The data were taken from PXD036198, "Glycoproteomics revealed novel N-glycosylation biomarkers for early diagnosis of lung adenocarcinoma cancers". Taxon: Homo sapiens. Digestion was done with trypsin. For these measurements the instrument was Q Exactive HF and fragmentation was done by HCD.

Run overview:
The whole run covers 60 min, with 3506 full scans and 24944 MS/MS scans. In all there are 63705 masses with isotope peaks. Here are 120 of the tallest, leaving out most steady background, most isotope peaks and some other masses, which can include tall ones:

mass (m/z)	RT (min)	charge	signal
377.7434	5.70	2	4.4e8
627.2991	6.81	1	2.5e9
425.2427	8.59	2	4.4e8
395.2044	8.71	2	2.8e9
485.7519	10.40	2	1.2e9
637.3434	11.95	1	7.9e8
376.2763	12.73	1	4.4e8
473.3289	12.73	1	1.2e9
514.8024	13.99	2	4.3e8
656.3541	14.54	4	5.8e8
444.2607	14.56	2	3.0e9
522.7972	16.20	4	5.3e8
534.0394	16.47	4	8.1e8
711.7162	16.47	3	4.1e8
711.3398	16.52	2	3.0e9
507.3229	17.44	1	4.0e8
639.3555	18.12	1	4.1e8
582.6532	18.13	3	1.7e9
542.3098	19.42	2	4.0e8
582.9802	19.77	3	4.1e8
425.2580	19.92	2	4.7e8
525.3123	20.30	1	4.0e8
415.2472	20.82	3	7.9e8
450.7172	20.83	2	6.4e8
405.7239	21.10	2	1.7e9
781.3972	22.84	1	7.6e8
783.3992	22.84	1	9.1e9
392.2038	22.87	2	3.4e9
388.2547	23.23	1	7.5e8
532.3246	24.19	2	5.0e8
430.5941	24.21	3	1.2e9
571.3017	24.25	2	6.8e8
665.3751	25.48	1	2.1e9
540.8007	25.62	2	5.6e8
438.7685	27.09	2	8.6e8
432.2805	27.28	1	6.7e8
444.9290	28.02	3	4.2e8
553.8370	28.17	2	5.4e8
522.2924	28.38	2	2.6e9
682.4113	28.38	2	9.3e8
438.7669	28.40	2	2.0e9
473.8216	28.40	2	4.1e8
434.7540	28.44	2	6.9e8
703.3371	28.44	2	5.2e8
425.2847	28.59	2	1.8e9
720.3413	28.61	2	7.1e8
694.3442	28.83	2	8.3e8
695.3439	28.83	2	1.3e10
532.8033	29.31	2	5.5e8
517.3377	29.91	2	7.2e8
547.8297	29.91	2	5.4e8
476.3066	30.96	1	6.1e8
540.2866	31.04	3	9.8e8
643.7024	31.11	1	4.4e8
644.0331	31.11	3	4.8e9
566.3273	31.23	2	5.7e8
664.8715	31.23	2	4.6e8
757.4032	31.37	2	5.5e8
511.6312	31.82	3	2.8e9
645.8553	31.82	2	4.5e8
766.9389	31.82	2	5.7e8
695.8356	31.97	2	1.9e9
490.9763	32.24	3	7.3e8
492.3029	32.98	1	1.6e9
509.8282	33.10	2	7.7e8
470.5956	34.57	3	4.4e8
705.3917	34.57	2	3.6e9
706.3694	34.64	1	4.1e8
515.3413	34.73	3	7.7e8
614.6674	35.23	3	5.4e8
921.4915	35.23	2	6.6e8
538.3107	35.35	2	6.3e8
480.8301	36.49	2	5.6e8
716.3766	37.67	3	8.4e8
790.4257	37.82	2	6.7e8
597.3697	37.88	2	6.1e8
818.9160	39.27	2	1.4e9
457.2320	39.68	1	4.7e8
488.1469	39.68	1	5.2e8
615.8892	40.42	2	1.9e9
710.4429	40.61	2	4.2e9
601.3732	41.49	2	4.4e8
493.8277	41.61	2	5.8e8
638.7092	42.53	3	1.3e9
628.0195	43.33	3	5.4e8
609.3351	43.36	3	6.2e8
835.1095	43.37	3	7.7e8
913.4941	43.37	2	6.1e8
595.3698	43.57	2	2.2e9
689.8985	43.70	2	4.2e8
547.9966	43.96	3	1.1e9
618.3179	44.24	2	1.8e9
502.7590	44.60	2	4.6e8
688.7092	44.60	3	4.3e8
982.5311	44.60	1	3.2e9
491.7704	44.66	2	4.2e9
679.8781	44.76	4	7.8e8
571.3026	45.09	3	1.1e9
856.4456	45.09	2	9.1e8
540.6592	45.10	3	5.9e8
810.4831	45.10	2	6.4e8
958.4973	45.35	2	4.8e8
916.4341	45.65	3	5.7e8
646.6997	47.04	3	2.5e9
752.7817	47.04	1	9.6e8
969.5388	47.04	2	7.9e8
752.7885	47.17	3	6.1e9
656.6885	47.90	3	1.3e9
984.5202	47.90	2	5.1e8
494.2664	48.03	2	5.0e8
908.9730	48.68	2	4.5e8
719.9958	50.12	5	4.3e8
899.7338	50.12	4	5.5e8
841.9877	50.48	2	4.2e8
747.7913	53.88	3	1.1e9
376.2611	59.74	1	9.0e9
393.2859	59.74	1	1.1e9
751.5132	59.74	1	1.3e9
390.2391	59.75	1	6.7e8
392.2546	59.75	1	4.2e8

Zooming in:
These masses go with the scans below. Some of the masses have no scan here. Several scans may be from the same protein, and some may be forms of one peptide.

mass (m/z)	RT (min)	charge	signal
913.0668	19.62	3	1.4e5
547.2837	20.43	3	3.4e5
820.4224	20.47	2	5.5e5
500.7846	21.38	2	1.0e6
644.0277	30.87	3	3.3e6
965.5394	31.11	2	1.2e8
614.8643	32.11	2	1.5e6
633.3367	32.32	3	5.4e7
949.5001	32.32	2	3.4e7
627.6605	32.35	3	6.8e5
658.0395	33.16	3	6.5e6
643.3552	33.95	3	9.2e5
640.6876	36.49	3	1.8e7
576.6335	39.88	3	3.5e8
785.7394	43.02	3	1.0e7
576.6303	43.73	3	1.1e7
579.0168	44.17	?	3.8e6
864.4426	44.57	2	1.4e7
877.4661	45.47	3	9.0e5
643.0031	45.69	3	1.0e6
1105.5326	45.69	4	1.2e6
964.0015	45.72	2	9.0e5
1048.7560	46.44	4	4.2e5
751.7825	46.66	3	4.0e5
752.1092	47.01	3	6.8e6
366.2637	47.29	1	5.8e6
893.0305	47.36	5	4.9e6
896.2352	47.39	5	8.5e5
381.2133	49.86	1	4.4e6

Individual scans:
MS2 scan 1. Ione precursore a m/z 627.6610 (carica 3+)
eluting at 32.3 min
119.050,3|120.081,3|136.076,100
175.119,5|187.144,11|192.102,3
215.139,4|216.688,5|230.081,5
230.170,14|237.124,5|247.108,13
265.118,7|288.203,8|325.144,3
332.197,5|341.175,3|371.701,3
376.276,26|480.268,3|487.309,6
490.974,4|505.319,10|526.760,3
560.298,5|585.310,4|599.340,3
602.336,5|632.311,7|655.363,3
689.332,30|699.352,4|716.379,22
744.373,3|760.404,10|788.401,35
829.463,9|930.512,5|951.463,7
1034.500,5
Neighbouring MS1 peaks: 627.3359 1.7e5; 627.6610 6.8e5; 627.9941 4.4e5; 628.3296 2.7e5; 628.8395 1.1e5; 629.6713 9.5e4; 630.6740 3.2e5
Call: (+229.16)-TEGDGVYTLNN(-17.03)EK(+229.16)
Confidence: 0.70
Alternative assignments: another sequence or form (0.30)
Protein: Haptoglobin (HP, P00738), if the peptide is right
Annotation:
imm Y	136.076
internal TL-CO	187.144
internal TL	215.139
cleaved tag	230.170
internal YT-CO	237.124
internal YT-H2O	247.108
internal YT	265.118
y1	376.276
y2-H2O	487.309
y2	505.319
y3-NH3	585.310
y3	602.336
b4	632.311
b5	689.332
y4-NH3	699.352
y4	716.379
a6	760.404
b6	788.401
y5	829.463
y6	930.512
b7	951.463
b8-H2O	1034.500

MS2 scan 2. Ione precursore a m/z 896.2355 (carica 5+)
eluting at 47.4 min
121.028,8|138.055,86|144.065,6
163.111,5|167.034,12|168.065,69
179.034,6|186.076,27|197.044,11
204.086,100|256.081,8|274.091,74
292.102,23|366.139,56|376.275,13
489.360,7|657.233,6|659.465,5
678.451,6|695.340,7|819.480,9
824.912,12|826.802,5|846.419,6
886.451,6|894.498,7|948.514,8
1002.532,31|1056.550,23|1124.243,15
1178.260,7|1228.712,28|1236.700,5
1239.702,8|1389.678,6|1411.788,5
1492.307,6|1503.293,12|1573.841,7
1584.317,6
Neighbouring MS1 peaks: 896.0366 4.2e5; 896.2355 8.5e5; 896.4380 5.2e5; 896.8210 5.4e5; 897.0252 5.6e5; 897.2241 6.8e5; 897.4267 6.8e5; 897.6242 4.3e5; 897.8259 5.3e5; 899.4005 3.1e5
Call: (+229.16)-VVLHPNYSQVDIGLIK(+229.16) plus an N-glycan near 2223 Da; its composition is open, taking the precursor as the M+1 isotope peak
Confidence: 0.90
Protein: Haptoglobin (HP, P00738)
Annotation:
HexNAc fragment	138.055
HexNAc fragment	144.065
HexNAc-2H2O	168.065
HexNAc-H2O	186.076
HexNAc	204.086
HexHexNAc	366.139
y1	376.275
y2	489.360
y4	659.465
b4	678.451
Y1+++	819.480
Y1++	1228.712
Y4++	1492.307

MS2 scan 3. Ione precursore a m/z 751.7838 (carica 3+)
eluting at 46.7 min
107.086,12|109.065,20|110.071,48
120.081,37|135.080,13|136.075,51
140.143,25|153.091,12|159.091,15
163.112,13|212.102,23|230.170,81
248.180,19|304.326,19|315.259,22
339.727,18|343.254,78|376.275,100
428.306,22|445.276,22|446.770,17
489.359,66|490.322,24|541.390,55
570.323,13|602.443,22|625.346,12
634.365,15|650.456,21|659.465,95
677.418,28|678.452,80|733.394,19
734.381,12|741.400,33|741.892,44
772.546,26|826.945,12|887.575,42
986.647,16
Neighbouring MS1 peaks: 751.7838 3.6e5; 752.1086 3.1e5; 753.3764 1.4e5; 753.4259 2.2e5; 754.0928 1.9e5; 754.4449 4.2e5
Call: (+229.16)-VVLHPNYSQVDIGLIK(+229.16)
Confidence: 0.99
Protein: Haptoglobin (HP, P00738)
Annotation:
imm H	110.071
imm Y	136.075
internal PN	212.102
cleaved tag	230.170
b4++	339.727
y1	376.275
b2	428.306
b6++	445.276
y2	489.359
b3	541.390
b8++	570.323
y3	602.443
b9-H2O++	625.346
a4	650.456
y4	659.465
b4	678.452
b11++	741.400
y5	772.546
y6	887.575
y7	986.647

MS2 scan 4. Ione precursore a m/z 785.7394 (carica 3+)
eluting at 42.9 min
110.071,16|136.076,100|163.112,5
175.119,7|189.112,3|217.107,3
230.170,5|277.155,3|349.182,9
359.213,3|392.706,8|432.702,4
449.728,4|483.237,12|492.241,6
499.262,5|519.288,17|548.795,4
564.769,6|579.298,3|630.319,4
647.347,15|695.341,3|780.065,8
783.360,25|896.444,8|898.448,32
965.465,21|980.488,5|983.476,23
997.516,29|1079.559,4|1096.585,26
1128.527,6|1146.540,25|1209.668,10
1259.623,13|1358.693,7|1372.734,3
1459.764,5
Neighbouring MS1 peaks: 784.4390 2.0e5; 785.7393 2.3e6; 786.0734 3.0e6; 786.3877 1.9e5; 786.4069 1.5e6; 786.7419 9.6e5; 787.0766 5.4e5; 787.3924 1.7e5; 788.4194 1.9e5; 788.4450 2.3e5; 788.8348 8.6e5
Call: (+229.16)-EGYSN(+0.98)ISYIVVNHQGISSR as its M+2 isotope
Confidence: 0.45
Alternative assignments: (+229.16)-EGYSNISYIVVNHQGISSR as its M+3 isotope (0.45)
Protein: Selenoprotein P (SELENOP, P49908)
Annotation for the leading candidate:
imm H	110.071
imm Y	136.076
y1	175.119
cleaved tag	230.170
internal YI	277.155
y3	349.182
b1	359.213
y7++	392.706
y8++	449.728
y9++	499.262
y5	519.288
y10++	548.795
b3	579.298
y6-NH3	630.319
y6	647.347
y8	898.448
y9-NH3	980.488
y9	997.516
y10-NH3	1079.559
y10	1096.585
y11	1209.668
y12	1372.734
y13	1459.764

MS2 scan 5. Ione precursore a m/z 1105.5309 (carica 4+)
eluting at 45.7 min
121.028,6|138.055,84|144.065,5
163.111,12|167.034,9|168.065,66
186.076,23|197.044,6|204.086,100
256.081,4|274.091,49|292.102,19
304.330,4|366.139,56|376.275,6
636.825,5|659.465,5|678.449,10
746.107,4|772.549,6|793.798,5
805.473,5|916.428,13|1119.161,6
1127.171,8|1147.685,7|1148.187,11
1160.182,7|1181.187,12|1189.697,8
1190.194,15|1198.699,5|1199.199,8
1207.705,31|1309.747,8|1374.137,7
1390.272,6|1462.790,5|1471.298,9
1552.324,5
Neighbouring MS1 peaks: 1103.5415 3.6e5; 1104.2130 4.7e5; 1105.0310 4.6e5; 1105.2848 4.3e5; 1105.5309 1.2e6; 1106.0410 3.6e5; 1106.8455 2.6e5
Call: not identified

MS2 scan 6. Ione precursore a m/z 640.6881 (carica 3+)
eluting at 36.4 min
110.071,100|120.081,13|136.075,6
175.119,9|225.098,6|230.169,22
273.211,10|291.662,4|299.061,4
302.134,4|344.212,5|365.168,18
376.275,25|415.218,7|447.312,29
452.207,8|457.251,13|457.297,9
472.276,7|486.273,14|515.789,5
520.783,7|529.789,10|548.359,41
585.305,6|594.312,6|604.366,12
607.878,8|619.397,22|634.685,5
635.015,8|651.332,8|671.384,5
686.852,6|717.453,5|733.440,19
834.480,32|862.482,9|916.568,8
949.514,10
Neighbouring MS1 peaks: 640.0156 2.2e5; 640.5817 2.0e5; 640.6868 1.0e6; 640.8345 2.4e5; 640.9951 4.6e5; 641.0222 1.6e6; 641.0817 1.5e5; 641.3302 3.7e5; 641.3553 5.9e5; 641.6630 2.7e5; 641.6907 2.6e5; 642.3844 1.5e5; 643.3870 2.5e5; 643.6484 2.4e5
Call: (+229.16)-NLFLN(+0.98)HSENATAK(+229.16) as its M+2 isotope
Confidence: 0.85
Alternative assignments: (+229.16)-NLFLNHSENATAK(+229.16) as its M+3 isotope (0.05)
Protein: Haptoglobin (HP, P00738) (or a close relative)
Annotation for the leading candidate:
imm H	110.071
imm F	120.081
internal HS	225.098
cleaved tag	230.169
b1	344.212
y1	376.275
y2	447.312
b2	457.297
y3	548.359
b3	604.366
y4	619.397
b4	717.453
y5	733.440
y6	862.482
y7	949.514

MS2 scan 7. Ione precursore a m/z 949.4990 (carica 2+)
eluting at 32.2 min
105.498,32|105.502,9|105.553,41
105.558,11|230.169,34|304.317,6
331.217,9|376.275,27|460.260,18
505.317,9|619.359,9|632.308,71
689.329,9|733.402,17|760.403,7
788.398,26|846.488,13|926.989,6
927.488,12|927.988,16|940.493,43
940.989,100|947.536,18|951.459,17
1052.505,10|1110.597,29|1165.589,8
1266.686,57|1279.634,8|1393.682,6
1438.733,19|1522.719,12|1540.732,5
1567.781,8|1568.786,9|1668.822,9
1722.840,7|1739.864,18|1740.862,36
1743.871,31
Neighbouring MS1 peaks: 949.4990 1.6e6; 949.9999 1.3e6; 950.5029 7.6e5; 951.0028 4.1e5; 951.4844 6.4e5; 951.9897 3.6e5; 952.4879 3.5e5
Call: (+229.16)-TEGDGVYTLNNEK(+229.16)
Confidence: 0.99
Protein: Haptoglobin (HP, P00738)
Annotation:
cleaved tag	230.169
b1	331.217
y1	376.275
b2	460.260
y2	505.317
y3	619.359
b4	632.308
b5	689.329
y4	733.402
a6	760.403
b6	788.398
y5	846.488
prec-H2O++	940.493
prec-NH3++	940.989
y6	947.536
b7	951.459
b8	1052.505
y7	1110.597
b9	1165.589
y9	1266.686
b10	1279.634
b11	1393.682
y11	1438.733
b12	1522.719
y12	1567.781
y12 isotope	1568.786

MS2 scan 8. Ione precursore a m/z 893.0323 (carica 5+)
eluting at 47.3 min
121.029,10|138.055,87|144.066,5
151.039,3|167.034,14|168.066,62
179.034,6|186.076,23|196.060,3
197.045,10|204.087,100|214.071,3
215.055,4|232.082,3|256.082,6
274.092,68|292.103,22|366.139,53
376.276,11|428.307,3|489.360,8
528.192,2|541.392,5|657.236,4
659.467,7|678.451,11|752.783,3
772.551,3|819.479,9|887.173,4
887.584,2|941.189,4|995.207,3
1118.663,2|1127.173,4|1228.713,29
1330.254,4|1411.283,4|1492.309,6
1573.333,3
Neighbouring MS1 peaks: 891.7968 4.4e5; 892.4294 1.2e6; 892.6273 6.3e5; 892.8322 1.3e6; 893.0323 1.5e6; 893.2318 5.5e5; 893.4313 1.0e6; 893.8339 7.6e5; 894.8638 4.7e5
Call: (+229.16)-VVLHPNYSQVDIGLIK(+229.16) carrying about 2206 Da of N-glycan of unsettled composition, taking the precursor as the M+2 isotope peak
Confidence: 0.90
Protein: Haptoglobin (HP, P00738)
Annotation:
HexNAc fragment	138.055
HexNAc fragment	144.066
HexNAc-2H2O	168.066
HexNAc-H2O	186.076
HexNAc	204.087
NeuAc-H2O	274.092
NeuAc	292.103
HexHexNAc	366.139
y1	376.276
b2	428.307
y2	489.360
Hex2HexNAc	528.192
b3	541.392
HexHexNAcNeuAc	657.236
y4	659.467
b4	678.451
y5	772.551
Y1+++	819.479
Y2+++	887.173
y6	887.584
Y3+++	941.189
Y4+++	995.207
Y0++	1127.173
Y1++	1228.713
Y2++	1330.254
Y3++	1411.283
Y4++	1492.309
Y5++	1573.333

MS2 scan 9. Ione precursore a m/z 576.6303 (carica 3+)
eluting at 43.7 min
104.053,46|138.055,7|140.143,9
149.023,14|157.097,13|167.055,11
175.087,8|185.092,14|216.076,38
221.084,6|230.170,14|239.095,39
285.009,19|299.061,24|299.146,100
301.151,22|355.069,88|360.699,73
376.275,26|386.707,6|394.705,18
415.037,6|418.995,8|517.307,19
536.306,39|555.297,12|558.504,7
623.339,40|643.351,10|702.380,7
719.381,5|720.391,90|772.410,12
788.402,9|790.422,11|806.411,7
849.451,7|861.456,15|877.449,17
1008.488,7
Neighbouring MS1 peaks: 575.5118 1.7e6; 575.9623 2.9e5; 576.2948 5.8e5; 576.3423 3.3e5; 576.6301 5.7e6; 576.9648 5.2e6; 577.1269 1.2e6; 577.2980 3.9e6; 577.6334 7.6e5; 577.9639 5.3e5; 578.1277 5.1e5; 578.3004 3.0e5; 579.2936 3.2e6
Call: no reliable match

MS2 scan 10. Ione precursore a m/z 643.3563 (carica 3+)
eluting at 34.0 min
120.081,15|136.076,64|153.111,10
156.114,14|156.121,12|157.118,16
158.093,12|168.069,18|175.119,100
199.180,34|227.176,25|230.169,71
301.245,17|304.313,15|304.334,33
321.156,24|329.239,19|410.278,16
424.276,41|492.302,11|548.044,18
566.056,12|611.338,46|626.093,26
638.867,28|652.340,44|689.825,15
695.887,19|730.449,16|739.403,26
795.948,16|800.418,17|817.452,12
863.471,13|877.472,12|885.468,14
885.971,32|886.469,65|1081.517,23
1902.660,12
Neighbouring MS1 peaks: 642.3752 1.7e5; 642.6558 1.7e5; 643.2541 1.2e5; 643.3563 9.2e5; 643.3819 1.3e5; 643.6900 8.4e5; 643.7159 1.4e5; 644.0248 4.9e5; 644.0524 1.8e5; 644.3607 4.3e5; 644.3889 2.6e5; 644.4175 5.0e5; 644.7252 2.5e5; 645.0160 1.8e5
Call: (+229.16)-VYK(+229.16)PSAGN(+0.98)NSLYR
Confidence: 0.98
Protein: Beta-2-glycoprotein 1 (APOH, P02749)
Annotation:
imm Y	136.076
y1-NH3	158.093
y1	175.119
cleaved tag	230.169
a1	301.245
y2-NH3	321.156
b1	329.239
b2	492.302
b8++	638.867
y5	652.340
b9++	695.887
b10++	739.403
b11++	795.948
y12++	800.418
b12++	877.472

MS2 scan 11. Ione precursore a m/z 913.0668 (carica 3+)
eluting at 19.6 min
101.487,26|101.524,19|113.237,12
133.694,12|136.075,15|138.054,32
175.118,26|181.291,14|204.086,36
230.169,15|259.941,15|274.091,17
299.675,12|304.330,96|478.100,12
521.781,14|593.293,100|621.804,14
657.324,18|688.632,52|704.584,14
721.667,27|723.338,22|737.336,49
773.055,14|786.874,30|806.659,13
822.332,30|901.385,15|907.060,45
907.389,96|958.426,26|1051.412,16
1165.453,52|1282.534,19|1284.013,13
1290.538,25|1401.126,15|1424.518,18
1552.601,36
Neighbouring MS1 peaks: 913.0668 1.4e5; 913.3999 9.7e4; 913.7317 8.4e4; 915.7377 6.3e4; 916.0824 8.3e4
Call: (+229.16)-K(+229.16)C(+57.02)C(+57.02)YDGAC(+57.02)VNNDETC(+57.02)EQR
Confidence: 0.90
Protein: Complement C5 (C5, P01031)
Annotation:
imm Y	136.075
y1	175.118
cleaved tag	230.169
b5++	593.293
b6++	621.804
b7++	657.324
b8++	737.336
b9++	786.874
y6	822.332
prec-H2O+++	907.060
prec-NH3+++	907.389
b12++	958.426
y8	1051.412
y9	1165.453
y13	1552.601

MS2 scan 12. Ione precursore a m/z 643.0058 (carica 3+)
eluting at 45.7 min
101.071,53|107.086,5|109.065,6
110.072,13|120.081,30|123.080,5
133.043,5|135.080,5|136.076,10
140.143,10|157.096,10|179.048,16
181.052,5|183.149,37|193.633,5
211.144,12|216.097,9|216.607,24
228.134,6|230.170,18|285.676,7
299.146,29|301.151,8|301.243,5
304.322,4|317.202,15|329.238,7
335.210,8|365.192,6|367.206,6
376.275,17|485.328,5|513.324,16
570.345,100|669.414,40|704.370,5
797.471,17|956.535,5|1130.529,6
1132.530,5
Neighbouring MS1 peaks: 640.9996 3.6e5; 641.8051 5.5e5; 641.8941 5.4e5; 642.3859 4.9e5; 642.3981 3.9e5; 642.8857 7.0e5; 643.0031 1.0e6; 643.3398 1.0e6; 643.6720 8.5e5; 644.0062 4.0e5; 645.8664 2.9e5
Call: (+229.16)-SPVGVQPILNEHTFC(+57.02)
Confidence: 0.80
Alternative assignments: another sequence or form (0.20)
Protein: Haptoglobin (HP, P00738) (or a close relative), if the peptide is right
Annotation:
imm Q	101.071
imm H	110.072
imm F	120.081
imm C(cam)	133.043
internal VG	157.096
y1	179.048
internal PI-CO	183.149
internal PI	211.144
internal VQ	228.134
cleaved tag	230.170
b1	317.202
a3	485.328
b3	513.324
b4	570.345
b5	669.414
internal PILNEH	704.370
b6	797.471
y9	1130.529

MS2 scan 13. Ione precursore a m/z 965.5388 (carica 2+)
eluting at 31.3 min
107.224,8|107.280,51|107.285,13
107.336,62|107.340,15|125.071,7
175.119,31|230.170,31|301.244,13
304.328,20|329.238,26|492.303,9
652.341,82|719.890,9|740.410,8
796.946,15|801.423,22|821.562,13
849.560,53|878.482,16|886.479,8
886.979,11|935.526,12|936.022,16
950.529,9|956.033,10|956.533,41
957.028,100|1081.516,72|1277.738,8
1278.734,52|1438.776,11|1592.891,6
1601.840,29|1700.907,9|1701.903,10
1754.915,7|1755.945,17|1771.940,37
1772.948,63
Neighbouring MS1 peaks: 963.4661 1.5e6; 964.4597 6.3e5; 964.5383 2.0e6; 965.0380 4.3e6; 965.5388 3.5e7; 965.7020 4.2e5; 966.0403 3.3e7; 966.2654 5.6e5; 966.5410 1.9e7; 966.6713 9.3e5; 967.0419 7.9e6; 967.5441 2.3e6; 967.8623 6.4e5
Call: (+229.16)-VYK(+229.16)PSAGN(+0.98)NSLYR as its M+2 isotope
Confidence: 0.55
Alternative assignments: another sequence or form (0.45)
Protein: Beta-2-glycoprotein 1 (APOH, P02749), if the peptide is right
Annotation:
y1	175.119
cleaved tag	230.170
a1	301.244
b1	329.238
b2	492.303
y5	652.341
a3	821.562
b3	849.560

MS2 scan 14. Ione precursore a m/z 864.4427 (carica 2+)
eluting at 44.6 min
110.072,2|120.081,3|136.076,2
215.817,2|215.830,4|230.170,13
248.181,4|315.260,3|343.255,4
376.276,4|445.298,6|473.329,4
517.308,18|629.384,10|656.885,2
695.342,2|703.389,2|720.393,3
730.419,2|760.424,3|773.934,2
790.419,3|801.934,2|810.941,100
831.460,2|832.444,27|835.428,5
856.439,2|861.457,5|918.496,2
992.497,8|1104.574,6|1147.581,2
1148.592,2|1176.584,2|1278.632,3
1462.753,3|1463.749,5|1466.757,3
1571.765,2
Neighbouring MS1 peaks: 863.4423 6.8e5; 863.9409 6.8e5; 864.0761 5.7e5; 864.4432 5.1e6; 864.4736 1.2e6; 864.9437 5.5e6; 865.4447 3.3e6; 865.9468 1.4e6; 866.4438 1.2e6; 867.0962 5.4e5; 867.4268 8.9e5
Call: unidentified

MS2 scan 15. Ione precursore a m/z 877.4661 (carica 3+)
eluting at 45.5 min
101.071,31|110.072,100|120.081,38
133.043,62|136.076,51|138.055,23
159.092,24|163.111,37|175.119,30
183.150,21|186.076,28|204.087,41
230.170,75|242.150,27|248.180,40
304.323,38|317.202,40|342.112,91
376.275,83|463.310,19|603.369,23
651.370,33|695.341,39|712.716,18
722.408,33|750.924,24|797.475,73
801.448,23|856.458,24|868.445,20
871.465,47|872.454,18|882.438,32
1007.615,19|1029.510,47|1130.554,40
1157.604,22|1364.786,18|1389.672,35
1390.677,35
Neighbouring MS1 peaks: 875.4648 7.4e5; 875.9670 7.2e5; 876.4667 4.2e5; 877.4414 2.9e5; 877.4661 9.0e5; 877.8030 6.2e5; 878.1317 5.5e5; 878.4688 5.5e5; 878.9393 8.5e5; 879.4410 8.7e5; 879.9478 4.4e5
Call: (+229.16)-SPVGVQPILNEHTFC(+57.02)AGMSK(+229.16)
Confidence: 0.99
Protein: Haptoglobin (HP, P00738)
Annotation:
imm Q	101.071
imm H	110.072
imm F	120.081
imm C(cam)	133.043
cleaved tag	230.170
b1	317.202
y1	376.275
y2	463.310
y4	651.370
y5	722.408
b12++	750.924
b6	797.475
b13++	801.448
prec-H2O+++	871.465
y6	882.438
b8	1007.615
y7	1029.510
y8	1130.554
y19++	1157.604

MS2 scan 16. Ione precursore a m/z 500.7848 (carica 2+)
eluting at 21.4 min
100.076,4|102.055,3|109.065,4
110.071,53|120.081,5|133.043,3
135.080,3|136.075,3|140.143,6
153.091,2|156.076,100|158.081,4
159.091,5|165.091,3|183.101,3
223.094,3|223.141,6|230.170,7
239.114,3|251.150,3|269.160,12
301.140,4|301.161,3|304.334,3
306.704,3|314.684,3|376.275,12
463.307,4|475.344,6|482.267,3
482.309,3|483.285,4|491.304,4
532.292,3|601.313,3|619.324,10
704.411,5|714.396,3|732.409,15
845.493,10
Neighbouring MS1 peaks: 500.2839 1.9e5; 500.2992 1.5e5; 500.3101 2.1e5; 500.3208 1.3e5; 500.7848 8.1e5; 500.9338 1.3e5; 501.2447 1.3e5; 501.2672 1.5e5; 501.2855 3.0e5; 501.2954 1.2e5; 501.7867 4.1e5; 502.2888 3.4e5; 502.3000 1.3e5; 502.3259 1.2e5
Call: (+229.16)-SSQSLLH
Confidence: 0.90
Protein: Immunoglobulin kappa variable 2D-29 (IGKV2D-29, A0A075B6S2) (or a close relative)
Annotation:
imm H	110.071
y1	156.076
cleaved tag	230.170
y2-H2O	251.150
y2	269.160
b3	532.292
b4-H2O	601.313
b4	619.324
a5	704.411
b5-H2O	714.396
b5	732.409
b6	845.493

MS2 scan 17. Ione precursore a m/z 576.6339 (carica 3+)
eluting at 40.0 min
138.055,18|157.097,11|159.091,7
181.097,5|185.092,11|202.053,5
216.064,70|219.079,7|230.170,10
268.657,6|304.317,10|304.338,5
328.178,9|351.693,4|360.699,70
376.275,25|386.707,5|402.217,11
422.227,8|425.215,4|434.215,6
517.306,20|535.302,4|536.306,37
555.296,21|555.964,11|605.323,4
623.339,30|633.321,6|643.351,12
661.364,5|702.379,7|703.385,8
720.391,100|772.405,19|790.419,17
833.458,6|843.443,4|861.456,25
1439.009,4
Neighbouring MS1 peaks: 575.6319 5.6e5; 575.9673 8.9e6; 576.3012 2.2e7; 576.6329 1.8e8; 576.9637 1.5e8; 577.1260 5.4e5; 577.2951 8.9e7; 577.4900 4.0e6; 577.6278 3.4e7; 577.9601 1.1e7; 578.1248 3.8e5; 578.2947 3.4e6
Call: (+229.16)-LGNWSAM(+15.99)PSC(+57.02)K(+229.16) as its M+3 isotope
Confidence: 0.70
Alternative assignments: (+229.16)-LGNW(+15.99)SAMPSC(+57.02)K(+229.16) as its M+3 isotope (0.15); (+229.16)-LGN(+0.98)WSAM(+15.99)PSC(+57.02)K(+229.16) as its M+2 isotope (0.15)
Protein: Beta-2-glycoprotein 1 (APOH, P02749)
Annotation for the leading candidate:
internal PS-CO	157.097
imm W	159.091
internal PS	185.092
internal AM(+15.99)	219.079
cleaved tag	230.170
y2++	268.657
y4-H2O++	351.693
y4++	360.699
y1	376.275
y5-CH4SO++	402.217
y5-H2O++	425.215
y5++	434.215
y2	536.306
y3-H2O	605.323
y3	623.339
y4-H2O	702.379
y4-H2O isotope	703.385
y4	720.391

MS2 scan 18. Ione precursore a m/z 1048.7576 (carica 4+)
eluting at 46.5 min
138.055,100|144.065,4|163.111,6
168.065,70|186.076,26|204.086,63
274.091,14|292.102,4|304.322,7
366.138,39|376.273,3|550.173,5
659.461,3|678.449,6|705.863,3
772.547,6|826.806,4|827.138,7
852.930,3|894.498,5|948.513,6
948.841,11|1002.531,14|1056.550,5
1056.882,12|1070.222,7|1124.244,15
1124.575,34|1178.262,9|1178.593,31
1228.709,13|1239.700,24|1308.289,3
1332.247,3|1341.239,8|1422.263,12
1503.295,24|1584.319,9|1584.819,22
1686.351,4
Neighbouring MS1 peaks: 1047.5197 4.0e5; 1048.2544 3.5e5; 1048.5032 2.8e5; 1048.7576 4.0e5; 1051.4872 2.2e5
Call: no reliable match

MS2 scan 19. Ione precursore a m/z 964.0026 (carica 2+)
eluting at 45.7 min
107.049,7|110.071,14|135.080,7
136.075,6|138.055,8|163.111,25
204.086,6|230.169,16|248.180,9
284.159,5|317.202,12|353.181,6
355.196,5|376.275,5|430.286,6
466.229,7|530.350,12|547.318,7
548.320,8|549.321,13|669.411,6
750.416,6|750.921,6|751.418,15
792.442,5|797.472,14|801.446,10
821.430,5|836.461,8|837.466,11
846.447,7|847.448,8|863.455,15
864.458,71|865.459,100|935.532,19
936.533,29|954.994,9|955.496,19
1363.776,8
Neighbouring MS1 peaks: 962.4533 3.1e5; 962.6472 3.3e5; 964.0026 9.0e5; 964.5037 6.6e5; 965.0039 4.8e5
Compared with scan 15, this peptide measures about 703.39 Da lighter. Recurring here: scan 15's b1, b6, b12++ and b13++.
Call: (+229.16)-SPVGVQPILNEHTFC(+57.02)
Confidence: 0.65
Alternative assignments: another sequence or form (0.35)
Protein: Haptoglobin (HP, P00738) (or a close relative), if the peptide is right
Annotation:
imm H	110.071
cleaved tag	230.169
b1	317.202
b5	669.411
b12++	750.921
b13-H2O++	792.442
b6	797.472
b13++	801.446
prec-H2O++	954.994
prec-H2O++ isotope	955.496
b11	1363.776

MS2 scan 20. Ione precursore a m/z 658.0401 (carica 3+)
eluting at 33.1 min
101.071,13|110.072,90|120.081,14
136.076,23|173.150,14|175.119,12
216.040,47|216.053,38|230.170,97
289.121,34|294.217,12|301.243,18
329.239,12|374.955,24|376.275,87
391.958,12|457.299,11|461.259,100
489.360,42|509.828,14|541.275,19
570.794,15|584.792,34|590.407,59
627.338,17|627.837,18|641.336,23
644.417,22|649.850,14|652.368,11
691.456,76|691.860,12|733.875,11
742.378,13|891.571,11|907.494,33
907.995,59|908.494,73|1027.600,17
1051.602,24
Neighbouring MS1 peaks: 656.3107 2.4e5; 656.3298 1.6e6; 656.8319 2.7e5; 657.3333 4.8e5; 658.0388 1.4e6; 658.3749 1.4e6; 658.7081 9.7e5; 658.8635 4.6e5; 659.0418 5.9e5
Call: (+229.16)-K(+229.16)C(+57.02)GN(+0.98)C(+57.02)SLTTLK(+229.16) as its M+2 isotope
Confidence: 0.85
Alternative assignments: (+229.16)-K(+229.16)C(+57.02)GNC(+57.02)SLTTLK(+229.16) as its M+3 isotope (0.05)
Protein: Selenoprotein P (SELENOP, P49908)
Annotation for the leading candidate:
cleaved tag	230.170
b1++	294.217
y1	376.275
y2	489.360
y3	590.407
y4	691.456
y6	891.571
y7	1051.602

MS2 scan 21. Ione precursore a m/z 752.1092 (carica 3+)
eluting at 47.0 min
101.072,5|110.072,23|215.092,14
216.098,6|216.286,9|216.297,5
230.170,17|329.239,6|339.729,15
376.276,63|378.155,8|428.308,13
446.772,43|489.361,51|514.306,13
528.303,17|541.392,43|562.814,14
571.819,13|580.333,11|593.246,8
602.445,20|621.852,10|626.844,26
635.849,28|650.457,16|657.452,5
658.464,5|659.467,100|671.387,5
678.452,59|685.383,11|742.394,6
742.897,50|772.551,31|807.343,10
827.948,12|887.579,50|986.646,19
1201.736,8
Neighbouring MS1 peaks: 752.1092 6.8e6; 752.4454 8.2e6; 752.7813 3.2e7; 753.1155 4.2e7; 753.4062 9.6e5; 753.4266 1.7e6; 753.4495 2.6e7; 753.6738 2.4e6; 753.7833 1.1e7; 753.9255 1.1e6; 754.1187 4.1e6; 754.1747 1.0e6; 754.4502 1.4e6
Compared with scan 3, the neutral mass is about 0.98 Da heavier. Recurring here: scan 3's b4++, y1, y2, y3, y4, y5, y6 and y7.
Call: (+229.16)-VVLHPN(+0.98)YSQVDIGLIK(+229.16)
Confidence: 0.75
Alternative assignments: (+229.16)-VVLHPNYSQVDIGLIK(+229.16) as its M+1 isotope (0.10); (+229.16)-VVLHPNYSQ(+0.98)VDIGLIK(+229.16) (0.10)
Protein: Haptoglobin (HP, P00738)
Annotation for the leading candidate:
imm Q	101.072
imm H	110.072
internal SQ	216.098
cleaved tag	230.170
b1	329.239
b4++	339.729
y1	376.276
b2	428.308
y2	489.361
b3	541.392
y3	602.445
a4	650.457
y4	659.467
b4	678.452
y5	772.551
y6	887.579
y7	986.646
y9	1201.736

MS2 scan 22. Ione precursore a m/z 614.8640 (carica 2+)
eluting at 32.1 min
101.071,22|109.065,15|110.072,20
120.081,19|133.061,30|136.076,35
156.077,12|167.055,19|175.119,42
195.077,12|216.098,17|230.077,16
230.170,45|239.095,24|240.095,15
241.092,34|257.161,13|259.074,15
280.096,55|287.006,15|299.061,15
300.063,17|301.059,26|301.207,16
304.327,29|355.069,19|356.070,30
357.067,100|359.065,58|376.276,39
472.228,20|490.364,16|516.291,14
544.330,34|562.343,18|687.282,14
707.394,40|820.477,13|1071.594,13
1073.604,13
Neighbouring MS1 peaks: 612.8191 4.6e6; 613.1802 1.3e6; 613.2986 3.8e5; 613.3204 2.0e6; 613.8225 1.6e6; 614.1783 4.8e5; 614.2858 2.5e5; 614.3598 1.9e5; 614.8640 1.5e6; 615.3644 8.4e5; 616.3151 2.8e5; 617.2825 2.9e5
Call: (+229.16)-AGILENGAVR
Confidence: 0.60
Alternative assignments: another sequence or form (0.40)
Protein: Beta-2-glycoprotein 1 (APOH, P02749), if the peptide is right
Annotation:
y1	175.119
cleaved tag	230.170
y2-NH3	257.161
b1	301.207
y5	516.291

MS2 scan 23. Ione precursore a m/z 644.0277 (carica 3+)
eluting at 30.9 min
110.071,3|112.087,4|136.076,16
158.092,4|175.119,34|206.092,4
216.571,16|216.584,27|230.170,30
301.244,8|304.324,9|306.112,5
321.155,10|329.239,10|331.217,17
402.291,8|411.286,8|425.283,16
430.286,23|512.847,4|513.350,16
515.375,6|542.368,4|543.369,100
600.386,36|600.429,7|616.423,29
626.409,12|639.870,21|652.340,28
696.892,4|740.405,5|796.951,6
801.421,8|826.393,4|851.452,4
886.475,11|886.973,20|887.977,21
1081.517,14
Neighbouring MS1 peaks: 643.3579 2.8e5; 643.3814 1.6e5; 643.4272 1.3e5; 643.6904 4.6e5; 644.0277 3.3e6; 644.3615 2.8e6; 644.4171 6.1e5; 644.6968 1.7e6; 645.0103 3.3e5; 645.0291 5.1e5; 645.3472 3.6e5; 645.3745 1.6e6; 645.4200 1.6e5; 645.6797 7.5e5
Call: (+229.16)-VYK(+229.16)PSAGN(+0.98)NSLYR as its M+2 isotope
Confidence: 0.50
Alternative assignments: another sequence or form (0.50)
Protein: Beta-2-glycoprotein 1 (APOH, P02749), if the peptide is right
Annotation:
imm R-NH3	112.087
imm Y	136.076
y1-NH3	158.092
y1	175.119
cleaved tag	230.170
a1	301.244
y2-NH3	321.155
b1	329.239
b3++	425.283
y5	652.340

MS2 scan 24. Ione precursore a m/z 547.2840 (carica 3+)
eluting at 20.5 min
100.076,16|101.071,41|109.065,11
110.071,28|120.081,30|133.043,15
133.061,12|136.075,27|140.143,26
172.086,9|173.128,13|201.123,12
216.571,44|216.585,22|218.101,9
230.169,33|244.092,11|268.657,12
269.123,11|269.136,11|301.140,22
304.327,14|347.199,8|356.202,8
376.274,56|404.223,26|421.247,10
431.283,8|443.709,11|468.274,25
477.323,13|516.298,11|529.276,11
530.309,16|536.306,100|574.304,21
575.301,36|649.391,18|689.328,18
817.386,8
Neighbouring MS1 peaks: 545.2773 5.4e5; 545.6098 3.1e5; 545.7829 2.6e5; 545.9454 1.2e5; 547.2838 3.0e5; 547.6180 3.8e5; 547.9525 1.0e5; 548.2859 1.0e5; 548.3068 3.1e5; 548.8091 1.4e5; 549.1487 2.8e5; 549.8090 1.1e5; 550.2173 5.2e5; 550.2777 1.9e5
Call: (+229.16)-ESQDQSSLC(+57.02)K(+229.16)
Confidence: 0.99
Protein: Selenoprotein P (SELENOP, P49908)
Annotation:
imm Q	101.071
imm C(cam)	133.043
cleaved tag	230.169
y2++	268.657
y1	376.274
y2	536.306
b3	574.304
y3	649.391
b4	689.328
b5	817.386

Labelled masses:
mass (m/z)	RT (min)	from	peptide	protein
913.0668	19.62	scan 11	(+229.16)-K(+229.16)C(+57.02)C(+57.02)YDGAC(+57.02)VNNDETC(+57.02)EQR	C5
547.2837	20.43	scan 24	(+229.16)-ESQDQSSLC(+57.02)K(+229.16)	SELENOP
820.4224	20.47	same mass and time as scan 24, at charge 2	(+229.16)-ESQDQSSLC(+57.02)K(+229.16)	SELENOP
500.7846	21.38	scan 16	(+229.16)-SSQSLLH	IGKV2D-29 (or a close relative)
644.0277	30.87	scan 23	(+229.16)-VYK(+229.16)PSAGN(+0.98)NSLYR as its M+2 isotope (only a guess)	APOH, if the peptide is right
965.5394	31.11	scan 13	(+229.16)-VYK(+229.16)PSAGN(+0.98)NSLYR as its M+2 isotope (uncertain)	APOH, if the peptide is right
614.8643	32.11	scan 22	(+229.16)-AGILENGAVR (uncertain)	APOH, if the peptide is right
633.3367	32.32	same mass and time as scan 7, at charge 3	(+229.16)-TEGDGVYTLNNEK(+229.16)	HP
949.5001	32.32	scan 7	(+229.16)-TEGDGVYTLNNEK(+229.16)	HP
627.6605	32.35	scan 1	(+229.16)-TEGDGVYTLNN(-17.03)EK(+229.16) (uncertain)	HP, if the peptide is right
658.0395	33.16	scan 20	(+229.16)-K(+229.16)C(+57.02)GN(+0.98)C(+57.02)SLTTLK(+229.16) as its M+2 isotope	SELENOP
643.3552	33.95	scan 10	(+229.16)-VYK(+229.16)PSAGN(+0.98)NSLYR	APOH
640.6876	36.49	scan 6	(+229.16)-NLFLN(+0.98)HSENATAK(+229.16) as its M+2 isotope	HP (or a close relative)
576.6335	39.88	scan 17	(+229.16)-LGNWSAM(+15.99)PSC(+57.02)K(+229.16) as its M+3 isotope (modification uncertain)	APOH
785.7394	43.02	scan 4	(+229.16)-EGYSN(+0.98)ISYIVVNHQGISSR as its M+2 isotope (uncertain)	SELENOP
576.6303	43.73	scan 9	unlabelled	-
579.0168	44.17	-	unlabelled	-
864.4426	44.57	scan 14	unlabelled	-
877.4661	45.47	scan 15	(+229.16)-SPVGVQPILNEHTFC(+57.02)AGMSK(+229.16)	HP
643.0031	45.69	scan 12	(+229.16)-SPVGVQPILNEHTFC(+57.02) (uncertain)	HP (or a close relative), if the peptide is right
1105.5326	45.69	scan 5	unlabelled	-
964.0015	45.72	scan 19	(+229.16)-SPVGVQPILNEHTFC(+57.02) (uncertain)	HP (or a close relative), if the peptide is right
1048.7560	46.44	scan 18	unlabelled	-
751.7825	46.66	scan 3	(+229.16)-VVLHPNYSQVDIGLIK(+229.16)	HP
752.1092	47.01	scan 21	(+229.16)-VVLHPN(+0.98)YSQVDIGLIK(+229.16) (modification uncertain)	HP
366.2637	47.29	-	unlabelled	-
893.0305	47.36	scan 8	(+229.16)-VVLHPNYSQVDIGLIK(+229.16) carrying about 2206 Da of N-glycan of unsettled composition, taking the precursor as the M+2 isotope peak	HP
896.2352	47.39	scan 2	(+229.16)-VVLHPNYSQVDIGLIK(+229.16) carrying about 2223 Da of N-glycan of unsettled composition, taking the precursor as the M+1 isotope peak	HP
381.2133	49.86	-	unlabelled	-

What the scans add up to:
- Scans 2, 3, 6, 7, 8, 15 and 21: 4 peptides of Haptoglobin (HP, P00738). These scans cover residues 119-131, 203-215, 236-251 and 326-345 of its 406 residues. 1 of the peptides could also come from a close relative. Scans 1, 12 and 19 may belong here too.
- Scans 4, 20 and 24: 3 peptides of Selenoprotein P (SELENOP, P49908). These scans cover residues 20-29, 79-97 and 171-181 of its 381 residues.
- Scans 10 and 17: 2 peptides of Beta-2-glycoprotein 1 (APOH, P02749). These scans cover residues 155-167 and 251-261 of its 345 residues. Scans 13, 22 and 23 may belong here too.